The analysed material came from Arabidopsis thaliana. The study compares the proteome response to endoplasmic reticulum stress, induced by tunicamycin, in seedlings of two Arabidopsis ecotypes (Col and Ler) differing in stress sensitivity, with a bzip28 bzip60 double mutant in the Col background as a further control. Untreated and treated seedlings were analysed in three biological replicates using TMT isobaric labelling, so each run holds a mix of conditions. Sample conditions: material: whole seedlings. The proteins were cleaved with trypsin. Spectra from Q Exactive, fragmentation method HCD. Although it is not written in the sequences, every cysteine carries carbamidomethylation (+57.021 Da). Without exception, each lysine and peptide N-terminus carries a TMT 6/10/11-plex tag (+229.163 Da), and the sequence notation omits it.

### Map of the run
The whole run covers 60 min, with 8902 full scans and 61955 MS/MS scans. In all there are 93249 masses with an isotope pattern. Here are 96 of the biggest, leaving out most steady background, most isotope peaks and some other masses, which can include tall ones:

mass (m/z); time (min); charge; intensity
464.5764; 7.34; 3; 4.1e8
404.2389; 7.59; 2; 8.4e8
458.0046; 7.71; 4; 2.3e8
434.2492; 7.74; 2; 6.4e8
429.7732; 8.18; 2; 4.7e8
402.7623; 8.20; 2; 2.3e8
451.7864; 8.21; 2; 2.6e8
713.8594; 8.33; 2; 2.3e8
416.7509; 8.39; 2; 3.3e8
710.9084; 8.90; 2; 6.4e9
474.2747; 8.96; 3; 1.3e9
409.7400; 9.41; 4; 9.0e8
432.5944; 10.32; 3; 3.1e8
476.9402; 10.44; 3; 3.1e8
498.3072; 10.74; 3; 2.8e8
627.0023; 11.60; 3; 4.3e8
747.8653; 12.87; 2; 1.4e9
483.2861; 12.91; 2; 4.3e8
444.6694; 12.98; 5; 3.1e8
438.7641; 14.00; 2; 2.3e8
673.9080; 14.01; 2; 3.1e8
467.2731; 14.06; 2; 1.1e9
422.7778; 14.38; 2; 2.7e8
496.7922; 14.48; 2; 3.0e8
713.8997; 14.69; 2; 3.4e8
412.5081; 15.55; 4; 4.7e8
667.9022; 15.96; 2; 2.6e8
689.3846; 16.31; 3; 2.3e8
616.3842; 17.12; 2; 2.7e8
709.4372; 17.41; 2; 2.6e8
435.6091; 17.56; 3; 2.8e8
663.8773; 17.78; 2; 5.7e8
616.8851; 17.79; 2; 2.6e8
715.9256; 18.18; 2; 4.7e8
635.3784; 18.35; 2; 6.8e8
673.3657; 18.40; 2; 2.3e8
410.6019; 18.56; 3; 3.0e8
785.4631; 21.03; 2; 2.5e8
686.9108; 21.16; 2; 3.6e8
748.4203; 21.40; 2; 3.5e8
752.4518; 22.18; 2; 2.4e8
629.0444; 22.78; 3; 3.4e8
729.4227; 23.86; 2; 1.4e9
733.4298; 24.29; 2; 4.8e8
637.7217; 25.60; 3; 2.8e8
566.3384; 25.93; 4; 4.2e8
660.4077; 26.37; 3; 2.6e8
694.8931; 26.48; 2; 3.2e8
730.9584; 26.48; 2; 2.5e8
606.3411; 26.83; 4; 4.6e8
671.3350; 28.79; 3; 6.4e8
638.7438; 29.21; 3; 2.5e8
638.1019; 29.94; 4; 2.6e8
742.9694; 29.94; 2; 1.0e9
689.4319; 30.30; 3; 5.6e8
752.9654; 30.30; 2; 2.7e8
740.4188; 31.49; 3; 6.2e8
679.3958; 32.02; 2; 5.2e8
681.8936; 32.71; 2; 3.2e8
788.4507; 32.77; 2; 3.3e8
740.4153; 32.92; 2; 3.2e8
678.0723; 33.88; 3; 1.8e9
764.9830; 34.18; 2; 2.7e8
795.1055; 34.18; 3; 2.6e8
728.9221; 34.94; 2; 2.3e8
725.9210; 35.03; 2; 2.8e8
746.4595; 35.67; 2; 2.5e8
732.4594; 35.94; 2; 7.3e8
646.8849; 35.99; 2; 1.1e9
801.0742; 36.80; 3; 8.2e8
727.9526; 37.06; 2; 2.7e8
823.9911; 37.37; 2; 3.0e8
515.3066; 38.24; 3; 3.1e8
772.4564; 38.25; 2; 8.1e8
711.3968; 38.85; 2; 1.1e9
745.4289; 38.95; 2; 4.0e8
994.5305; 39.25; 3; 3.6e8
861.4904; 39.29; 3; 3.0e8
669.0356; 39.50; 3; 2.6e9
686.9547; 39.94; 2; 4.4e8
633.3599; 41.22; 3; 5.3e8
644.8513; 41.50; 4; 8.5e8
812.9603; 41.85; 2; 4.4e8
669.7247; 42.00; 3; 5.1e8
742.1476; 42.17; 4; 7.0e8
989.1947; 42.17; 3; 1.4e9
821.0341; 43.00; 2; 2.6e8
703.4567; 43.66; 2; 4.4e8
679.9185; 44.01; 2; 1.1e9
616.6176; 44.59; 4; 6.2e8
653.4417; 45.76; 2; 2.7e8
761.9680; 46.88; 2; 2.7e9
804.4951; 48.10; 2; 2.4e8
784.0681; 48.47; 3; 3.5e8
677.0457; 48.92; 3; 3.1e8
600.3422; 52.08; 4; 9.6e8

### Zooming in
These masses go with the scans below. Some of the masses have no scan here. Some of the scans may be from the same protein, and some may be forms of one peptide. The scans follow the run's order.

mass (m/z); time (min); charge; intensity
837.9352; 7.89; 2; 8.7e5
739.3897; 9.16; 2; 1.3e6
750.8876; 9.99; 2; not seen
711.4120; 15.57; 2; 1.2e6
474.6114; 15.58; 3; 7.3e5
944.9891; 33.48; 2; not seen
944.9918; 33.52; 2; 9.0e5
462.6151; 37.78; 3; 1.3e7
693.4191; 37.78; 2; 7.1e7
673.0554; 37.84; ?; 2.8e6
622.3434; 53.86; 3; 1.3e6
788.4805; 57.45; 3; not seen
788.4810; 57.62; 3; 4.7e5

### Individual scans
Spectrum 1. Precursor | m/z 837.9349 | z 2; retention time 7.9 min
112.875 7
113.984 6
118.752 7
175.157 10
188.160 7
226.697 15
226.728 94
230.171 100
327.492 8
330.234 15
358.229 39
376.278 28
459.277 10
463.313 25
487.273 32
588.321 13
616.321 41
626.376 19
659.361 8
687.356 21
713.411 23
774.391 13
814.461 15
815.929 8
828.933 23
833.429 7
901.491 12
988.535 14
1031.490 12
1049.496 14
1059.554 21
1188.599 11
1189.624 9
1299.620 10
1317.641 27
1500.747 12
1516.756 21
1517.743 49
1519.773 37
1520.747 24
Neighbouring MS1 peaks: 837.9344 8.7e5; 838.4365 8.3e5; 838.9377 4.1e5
Peptide call: QEEASSTSYSK - 0.90
Peak annotations:
112.875 7 unassigned
113.984 6 unassigned
118.752 7 unassigned
175.157 10 unassigned
188.160 7 unassigned
226.697 15 unassigned
226.728 94 unassigned
230.171 100 intact tag
327.492 8 unassigned
330.234 15 a1
358.229 39 b1
376.278 28 y1
459.277 10 a2
463.313 25 y2
487.273 32 b2
588.321 13 a3
616.321 41 b3
626.376 19 y3
659.361 8 a4
687.356 21 b4
713.411 23 y4
774.391 13 b5
814.461 15 y5
815.929 8 unassigned
828.933 23 prec-18^2
833.429 7 unassigned
901.491 12 y6
988.535 14 y7
1031.490 12 b8-18
1049.496 14 b8
1059.554 21 y8
1188.599 11 y9
1189.624 9 unassigned
1299.620 10 b10
1317.641 27 y10
1500.747 12 unassigned
1516.756 21 unassigned
1517.743 49 unassigned
1519.773 37 unassigned
1520.747 24 unassigned

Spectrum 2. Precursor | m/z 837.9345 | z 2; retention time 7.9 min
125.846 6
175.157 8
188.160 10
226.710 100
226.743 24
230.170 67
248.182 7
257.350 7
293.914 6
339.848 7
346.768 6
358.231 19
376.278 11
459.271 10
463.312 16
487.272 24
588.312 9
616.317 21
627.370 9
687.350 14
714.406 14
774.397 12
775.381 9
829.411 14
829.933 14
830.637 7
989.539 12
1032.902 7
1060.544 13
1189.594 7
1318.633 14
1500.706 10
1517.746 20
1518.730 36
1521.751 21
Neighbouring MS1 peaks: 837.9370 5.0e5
Same precursor as scan 1 and at about the same time. The peaks in common include scan 1's b1, b2, b3, b4, b5, y1 and y2.
Peptide call: QEEASSTSYSK - 0.90
Peak annotations:
125.846 6 unassigned
175.157 8 unassigned
188.160 10 unassigned
226.710 100 unassigned
226.743 24 unassigned
230.170 67 intact tag
248.182 7 unassigned
257.350 7 unassigned
293.914 6 unassigned
339.848 7 unassigned
346.768 6 unassigned
358.231 19 b1
376.278 11 y1
459.271 10 a2
463.312 16 y2
487.272 24 b2
588.312 9 a3
616.317 21 b3
627.370 9 unassigned
687.350 14 b4
714.406 14 unassigned
774.397 12 b5
775.381 9 unassigned
829.411 14 prec-17^2
829.933 14 unassigned
830.637 7 unassigned
989.539 12 unassigned
1032.902 7 unassigned
1060.544 13 unassigned
1189.594 7 unassigned
1318.633 14 unassigned
1500.706 10 unassigned
1517.746 20 unassigned
1518.730 36 unassigned
1521.751 21 unassigned

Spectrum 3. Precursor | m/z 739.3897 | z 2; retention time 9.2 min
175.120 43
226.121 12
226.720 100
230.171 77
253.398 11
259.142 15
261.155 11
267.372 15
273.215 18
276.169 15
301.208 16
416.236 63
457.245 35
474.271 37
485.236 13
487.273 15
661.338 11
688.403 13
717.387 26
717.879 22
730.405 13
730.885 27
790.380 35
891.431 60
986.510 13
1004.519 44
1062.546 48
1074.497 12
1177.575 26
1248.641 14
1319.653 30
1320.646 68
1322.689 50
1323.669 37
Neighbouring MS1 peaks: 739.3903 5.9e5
Peptide call: ADASSETIPTTR - 0.90
Peak annotations:
175.120 43 y1
226.121 12 unassigned
226.720 100 unassigned
230.171 77 intact tag
253.398 11 unassigned
259.142 15 y2-17
261.155 11 unassigned
267.372 15 unassigned
273.215 18 a1
276.169 15 y2
301.208 16 b1
416.236 63 b2
457.245 35 y4-17
474.271 37 y4
485.236 13 unassigned
487.273 15 b3
661.338 11 b5
688.403 13 y6
717.387 26 unassigned
717.879 22 unassigned
730.405 13 unassigned
730.885 27 prec-17^2
790.380 35 b6
891.431 60 b7
986.510 13 b8-18
1004.519 44 b8
1062.546 48 y10
1074.497 12 unassigned
1177.575 26 y11
1248.641 14 unassigned
1319.653 30 unassigned
1320.646 68 unassigned
1322.689 50 unassigned
1323.669 37 unassigned

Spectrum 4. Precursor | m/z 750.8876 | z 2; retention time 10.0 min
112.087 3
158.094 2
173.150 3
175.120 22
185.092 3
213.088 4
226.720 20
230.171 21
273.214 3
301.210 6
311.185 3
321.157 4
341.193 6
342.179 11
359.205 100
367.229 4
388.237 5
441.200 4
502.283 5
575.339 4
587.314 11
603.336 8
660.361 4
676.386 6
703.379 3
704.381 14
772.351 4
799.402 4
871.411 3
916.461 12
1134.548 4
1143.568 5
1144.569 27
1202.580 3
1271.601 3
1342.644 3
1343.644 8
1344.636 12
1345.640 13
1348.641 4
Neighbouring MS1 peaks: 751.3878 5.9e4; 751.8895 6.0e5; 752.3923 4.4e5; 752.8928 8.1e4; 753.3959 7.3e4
Peptide call: HCNMVLENVR - 0.90
Peak annotations:
112.087 3 imm. R-17
158.094 2 y1-17
173.150 3 unassigned
175.120 22 y1
185.092 3 unassigned
213.088 4 unassigned
226.720 20 unassigned
230.171 21 intact tag
273.214 3 unassigned
301.210 6 unassigned
311.185 3 unassigned
321.157 4 unassigned
341.193 6 unassigned
342.179 11 unassigned
359.205 100 unassigned
367.229 4 b1
388.237 5 y3
441.200 4 unassigned
502.283 5 unassigned
575.339 4 unassigned
587.314 11 unassigned
603.336 8 unassigned
660.361 4 unassigned
676.386 6 unassigned
703.379 3 unassigned
704.381 14 unassigned
772.351 4 b4
799.402 4 unassigned
871.411 3 b5
916.461 12 unassigned
1134.548 4 y9
1143.568 5 unassigned
1144.569 27 unassigned
1202.580 3 unassigned
1271.601 3 unassigned
1342.644 3 unassigned
1343.644 8 unassigned
1344.636 12 unassigned
1345.640 13 unassigned
1348.641 4 unassigned

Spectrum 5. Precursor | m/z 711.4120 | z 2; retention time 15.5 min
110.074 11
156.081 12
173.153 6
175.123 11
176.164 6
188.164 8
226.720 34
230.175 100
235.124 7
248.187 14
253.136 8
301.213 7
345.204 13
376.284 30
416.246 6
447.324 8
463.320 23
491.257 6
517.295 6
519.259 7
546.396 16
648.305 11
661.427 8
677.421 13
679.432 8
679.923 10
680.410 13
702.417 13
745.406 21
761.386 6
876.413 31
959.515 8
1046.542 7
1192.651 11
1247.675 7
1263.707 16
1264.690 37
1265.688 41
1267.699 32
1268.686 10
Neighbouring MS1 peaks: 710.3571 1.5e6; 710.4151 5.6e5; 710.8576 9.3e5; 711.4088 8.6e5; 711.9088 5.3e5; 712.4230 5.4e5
Peptide call: DATLDVDSK - 0.95
Peak annotations:
110.074 11 unassigned
156.081 12 unassigned
173.153 6 unassigned
175.123 11 unassigned
176.164 6 unassigned
188.164 8 unassigned
226.720 34 unassigned
230.175 100 intact tag
235.124 7 unassigned
248.187 14 unassigned
253.136 8 unassigned
301.213 7 unassigned
345.204 13 b1
376.284 30 y1
416.246 6 b2
447.324 8 unassigned
463.320 23 y2
491.257 6 unassigned
517.295 6 b3
519.259 7 unassigned
546.396 16 unassigned
648.305 11 unassigned
661.427 8 unassigned
677.421 13 y4
679.432 8 unassigned
679.923 10 unassigned
680.410 13 unassigned
702.417 13 prec-18^2
745.406 21 b5
761.386 6 unassigned
876.413 31 unassigned
959.515 8 b7
1046.542 7 b8
1192.651 11 unassigned
1247.675 7 unassigned
1263.707 16 unassigned
1264.690 37 unassigned
1265.688 41 unassigned
1267.699 32 unassigned
1268.686 10 unassigned

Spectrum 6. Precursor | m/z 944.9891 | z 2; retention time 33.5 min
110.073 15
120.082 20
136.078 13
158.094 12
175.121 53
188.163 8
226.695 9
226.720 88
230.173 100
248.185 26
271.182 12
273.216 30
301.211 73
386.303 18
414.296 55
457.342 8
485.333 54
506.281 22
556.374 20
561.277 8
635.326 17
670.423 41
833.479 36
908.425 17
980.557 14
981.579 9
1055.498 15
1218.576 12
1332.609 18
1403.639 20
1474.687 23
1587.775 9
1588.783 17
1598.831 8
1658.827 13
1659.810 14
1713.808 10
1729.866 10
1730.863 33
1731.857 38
Peptide call: ALAANYFGSEESMLR via the M+1 peak - 0.99
Peak annotations:
110.073 15 unassigned
120.082 20 imm. F
136.078 13 imm. Y
158.094 12 y1-17
175.121 53 y1
188.163 8 unassigned
226.695 9 unassigned
226.720 88 unassigned
230.173 100 intact tag
248.185 26 unassigned
271.182 12 y2-17
273.216 30 a1
301.211 73 b1
386.303 18 a2
414.296 55 b2
457.342 8 a3
485.333 54 b3
506.281 22 y4
556.374 20 b4
561.277 8 unassigned
635.326 17 y5
670.423 41 b5
833.479 36 b6
908.425 17 y8
980.557 14 b7
981.579 9 unassigned
1055.498 15 y9
1218.576 12 y10
1332.609 18 y11
1403.639 20 y12
1474.687 23 y13
1587.775 9 y14
1588.783 17 y14 M+1
1598.831 8 unassigned
1658.827 13 unassigned
1659.810 14 unassigned
1713.808 10 unassigned
1729.866 10 unassigned
1730.863 33 unassigned
1731.857 38 unassigned

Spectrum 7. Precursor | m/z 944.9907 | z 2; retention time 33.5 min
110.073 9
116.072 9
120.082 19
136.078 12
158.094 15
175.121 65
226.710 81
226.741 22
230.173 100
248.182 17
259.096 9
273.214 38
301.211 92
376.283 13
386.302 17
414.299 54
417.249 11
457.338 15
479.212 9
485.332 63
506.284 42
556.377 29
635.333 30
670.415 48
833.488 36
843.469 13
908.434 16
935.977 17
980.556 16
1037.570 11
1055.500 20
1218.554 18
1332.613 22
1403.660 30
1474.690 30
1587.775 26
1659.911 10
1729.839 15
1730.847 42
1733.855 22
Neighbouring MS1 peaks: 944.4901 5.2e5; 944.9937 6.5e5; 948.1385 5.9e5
Peptide call: ALAANYFGSEESMLR via the M+1 peak - 0.99
Peak annotations:
110.073 9 unassigned
116.072 9 unassigned
120.082 19 imm. F
136.078 12 imm. Y
158.094 15 y1-17
175.121 65 y1
226.710 81 unassigned
226.741 22 unassigned
230.173 100 intact tag
248.182 17 unassigned
259.096 9 EE internal
273.214 38 a1
301.211 92 b1
376.283 13 unassigned
386.302 17 a2
414.299 54 b2
417.249 11 unassigned
457.338 15 a3
479.212 9 unassigned
485.332 63 b3
506.284 42 y4
556.377 29 b4
635.333 30 y5
670.415 48 b5
833.488 36 b6
843.469 13 unassigned
908.434 16 y8
935.977 17 prec-17^2
980.556 16 b7
1037.570 11 b8
1055.500 20 y9
1218.554 18 y10
1332.613 22 y11
1403.660 30 y12
1474.690 30 y13
1587.775 26 y14
1659.911 10 unassigned
1729.839 15 unassigned
1730.847 42 unassigned
1733.855 22 unassigned

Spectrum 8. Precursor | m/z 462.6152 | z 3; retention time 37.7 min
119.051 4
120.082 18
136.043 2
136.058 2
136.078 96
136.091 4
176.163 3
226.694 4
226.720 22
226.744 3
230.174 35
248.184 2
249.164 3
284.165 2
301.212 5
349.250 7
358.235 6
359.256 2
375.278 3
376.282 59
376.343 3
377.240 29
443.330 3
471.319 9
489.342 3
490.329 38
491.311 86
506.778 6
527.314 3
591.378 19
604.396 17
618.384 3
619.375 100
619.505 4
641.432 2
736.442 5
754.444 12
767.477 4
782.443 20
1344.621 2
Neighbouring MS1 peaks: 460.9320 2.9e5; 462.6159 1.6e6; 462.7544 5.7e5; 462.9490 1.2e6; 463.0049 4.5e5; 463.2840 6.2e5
Peptide call: FLEYLDK - 0.99
Peak annotations:
119.051 4 unassigned
120.082 18 imm. F
136.043 2 unassigned
136.058 2 unassigned
136.078 96 imm. Y
136.091 4 unassigned
176.163 3 unassigned
226.694 4 unassigned
226.720 22 unassigned
226.744 3 unassigned
230.174 35 intact tag
248.184 2 unassigned
249.164 3 unassigned
284.165 2 unassigned
301.212 5 unassigned
349.250 7 a1
358.235 6 unassigned
359.256 2 y1-17
375.278 3 unassigned
376.282 59 y1
376.343 3 unassigned
377.240 29 unassigned
443.330 3 unassigned
471.319 9 unassigned
489.342 3 unassigned
490.329 38 b2
491.311 86 y2
506.778 6 unassigned
527.314 3 unassigned
591.378 19 a3
604.396 17 y3
618.384 3 unassigned
619.375 100 b3
619.505 4 unassigned
641.432 2 unassigned
736.442 5 unassigned
754.444 12 a4
767.477 4 unassigned
782.443 20 b4
1344.621 2 unassigned

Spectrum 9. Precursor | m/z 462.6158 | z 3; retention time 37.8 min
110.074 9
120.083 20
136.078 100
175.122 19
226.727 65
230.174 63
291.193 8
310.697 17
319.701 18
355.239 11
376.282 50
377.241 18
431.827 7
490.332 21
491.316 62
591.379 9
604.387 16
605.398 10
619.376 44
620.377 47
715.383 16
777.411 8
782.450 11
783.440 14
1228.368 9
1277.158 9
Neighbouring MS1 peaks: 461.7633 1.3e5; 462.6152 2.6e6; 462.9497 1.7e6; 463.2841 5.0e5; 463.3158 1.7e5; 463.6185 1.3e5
Same precursor as scan 8 and at about the same time. Shared peaks include that scan's b2, b3, b4, y1, y2 and y3.
Peptide call: FLEYLDK - 0.99
Peak annotations:
110.074 9 unassigned
120.083 20 imm. F
136.078 100 imm. Y
175.122 19 unassigned
226.727 65 unassigned
230.174 63 intact tag
291.193 8 unassigned
310.697 17 unassigned
319.701 18 unassigned
355.239 11 unassigned
376.282 50 y1
377.241 18 b1
431.827 7 unassigned
490.332 21 b2
491.316 62 y2
591.379 9 a3
604.387 16 y3
605.398 10 y3 M+1
619.376 44 b3
620.377 47 unassigned
715.383 16 unassigned
777.411 8 unassigned
782.450 11 b4
783.440 14 unassigned
1228.368 9 unassigned
1277.158 9 unassigned

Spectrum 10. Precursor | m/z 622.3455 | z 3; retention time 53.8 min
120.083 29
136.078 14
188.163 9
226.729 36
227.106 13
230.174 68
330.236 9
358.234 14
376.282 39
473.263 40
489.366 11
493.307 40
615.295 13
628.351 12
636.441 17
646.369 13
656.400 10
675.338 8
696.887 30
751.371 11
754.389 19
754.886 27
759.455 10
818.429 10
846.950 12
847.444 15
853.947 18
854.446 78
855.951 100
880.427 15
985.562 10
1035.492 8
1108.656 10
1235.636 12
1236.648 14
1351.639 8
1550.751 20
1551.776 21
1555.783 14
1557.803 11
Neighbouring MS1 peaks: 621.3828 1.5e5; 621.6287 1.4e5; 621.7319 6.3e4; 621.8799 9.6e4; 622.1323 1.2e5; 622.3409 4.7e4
Peptide call: QDFMEVVEFLK plus a sodium ion in place of a proton (+21.982 Da), site not determined - 0.90
Peak annotations:
120.083 29 imm. F
136.078 14 unassigned
188.163 9 unassigned
226.729 36 unassigned
227.106 13 unassigned
230.174 68 intact tag
330.236 9 a1
358.234 14 b1
376.282 39 y1
473.263 40 b2
489.366 11 y2
493.307 40 y6^2
615.295 13 unassigned
628.351 12 unassigned
636.441 17 y3
646.369 13 unassigned
656.400 10 unassigned
675.338 8 unassigned
696.887 30 y9^2
751.371 11 b4
754.389 19 y10^2
754.886 27 y10^2 M+1
759.455 10 unassigned
818.429 10 unassigned
846.950 12 unassigned
847.444 15 unassigned
853.947 18 unassigned
854.446 78 unassigned
855.951 100 unassigned
880.427 15 b5
985.562 10 unassigned
1035.492 8 unassigned
1108.656 10 unassigned
1235.636 12 unassigned
1236.648 14 unassigned
1351.639 8 unassigned
1550.751 20 unassigned
1551.776 21 unassigned
1555.783 14 unassigned
1557.803 11 unassigned

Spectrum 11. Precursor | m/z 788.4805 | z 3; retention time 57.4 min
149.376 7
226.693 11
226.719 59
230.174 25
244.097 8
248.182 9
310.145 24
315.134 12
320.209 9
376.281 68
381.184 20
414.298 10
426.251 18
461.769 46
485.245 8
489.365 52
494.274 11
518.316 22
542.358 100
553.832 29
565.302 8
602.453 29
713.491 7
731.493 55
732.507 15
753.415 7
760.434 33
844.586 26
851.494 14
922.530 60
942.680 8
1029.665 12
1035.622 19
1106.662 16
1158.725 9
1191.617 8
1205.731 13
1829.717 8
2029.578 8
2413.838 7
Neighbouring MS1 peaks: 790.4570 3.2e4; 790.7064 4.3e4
Peptide call: ALQPPDALAVENAIELLK - 0.99
Peak annotations:
149.376 7 unassigned
226.693 11 unassigned
226.719 59 unassigned
230.174 25 intact tag
244.097 8 EN internal
248.182 9 unassigned
310.145 24 PPD internal
315.134 12 ENA internal
320.209 9 unassigned
376.281 68 y1
381.184 20 PPDA internal
414.298 10 b2
426.251 18 unassigned
461.769 46 unassigned
485.245 8 unassigned
489.365 52 y2
494.274 11 PPDAL internal
518.316 22 unassigned
542.358 100 b3
553.832 29 unassigned
565.302 8 PPDALA internal
602.453 29 y3
713.491 7 y4-18
731.493 55 y4
732.507 15 y4 M+1
753.415 7 unassigned
760.434 33 unassigned
844.586 26 y5
851.494 14 b6
922.530 60 b7
942.680 8 unassigned
1029.665 12 y7
1035.622 19 b8
1106.662 16 b9
1158.725 9 y8
1191.617 8 unassigned
1205.731 13 b10
1829.717 8 unassigned
2029.578 8 unassigned
2413.838 7 unassigned

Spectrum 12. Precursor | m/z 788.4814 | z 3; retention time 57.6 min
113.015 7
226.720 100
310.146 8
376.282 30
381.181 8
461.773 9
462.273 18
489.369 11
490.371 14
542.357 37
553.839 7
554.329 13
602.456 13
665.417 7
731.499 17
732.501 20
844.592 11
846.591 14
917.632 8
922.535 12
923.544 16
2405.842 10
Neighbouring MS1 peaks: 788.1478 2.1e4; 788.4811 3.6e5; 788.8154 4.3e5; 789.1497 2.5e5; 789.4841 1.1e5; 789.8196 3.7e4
Same precursor as scan 11 and at about the same time. Recurring here: that scan's b3, b7, y1, y2, y3, y4 and y5.
Peptide call: ALQPPDALAVENAIELLK - 0.90
Peak annotations:
113.015 7 unassigned
226.720 100 unassigned
310.146 8 PPD internal
376.282 30 y1
381.181 8 PPDA internal
461.773 9 unassigned
462.273 18 unassigned
489.369 11 y2
490.371 14 unassigned
542.357 37 b3
553.839 7 unassigned
554.329 13 unassigned
602.456 13 y3
665.417 7 unassigned
731.499 17 y4
732.501 20 unassigned
844.592 11 y5
846.591 14 unassigned
917.632 8 unassigned
922.535 12 b7
923.544 16 unassigned
2405.842 10 unassigned

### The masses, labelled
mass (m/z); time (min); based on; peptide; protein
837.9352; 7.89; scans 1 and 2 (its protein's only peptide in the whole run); QEEASSTSYSK; CLPD (rests on one peptide)
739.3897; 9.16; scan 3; ADASSETIPTTR; hypothetical protein (A0A7G2FAW0)
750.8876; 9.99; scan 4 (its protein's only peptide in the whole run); HCNMVLENVR; snRNP core protein D2 (A0A5S9XN75) (rests on one peptide)
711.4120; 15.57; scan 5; DATLDVDSK; hypothetical protein (A0A7G2FAW0)
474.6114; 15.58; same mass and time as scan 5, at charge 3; DATLDVDSK; hypothetical protein (A0A7G2FAW0)
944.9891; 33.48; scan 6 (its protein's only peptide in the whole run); ALAANYFGSEESMLR via the M+1 peak; CLPD (rests on one peptide)
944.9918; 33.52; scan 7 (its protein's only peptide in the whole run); ALAANYFGSEESMLR via the M+1 peak; CLPD (rests on one peptide)
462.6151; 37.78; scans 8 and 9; FLEYLDK; FTSH8 (or a close relative)
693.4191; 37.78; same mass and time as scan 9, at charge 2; FLEYLDK; FTSH8 (or a close relative)
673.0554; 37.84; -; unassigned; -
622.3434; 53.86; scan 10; QDFMEVVEFLK plus a sodium ion in place of a proton (+21.982 Da), site not determined; FTSH8 (or a close relative)
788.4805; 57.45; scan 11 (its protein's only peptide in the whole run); ALQPPDALAVENAIELLK; At2g35920 (rests on one peptide)
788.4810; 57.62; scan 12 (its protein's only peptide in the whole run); ALQPPDALAVENAIELLK; At2g35920 (rests on one peptide)

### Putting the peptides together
- Scans 1, 2, 6 and 7: 2 peptides of Chaperone protein ClpD, chloroplastic (CLPD, P42762). These scans cover residues 152-162 and 676-690 of its 945 residues.
- Scans 3 and 5: 2 peptides of hypothetical protein (AT9943_LOCUS20275, A0A7G2FAW0). These scans cover residues 782-790 and 1278-1289 of its 1664 residues.
- Scans 8, 9 and 10: 2 peptides of ATP-dependent zinc metalloprotease FTSH 8, chloroplastic (FTSH8, Q8W585). These scans cover residues 90-96 and 230-240 of its 685 residues. Each could also come from a close relative.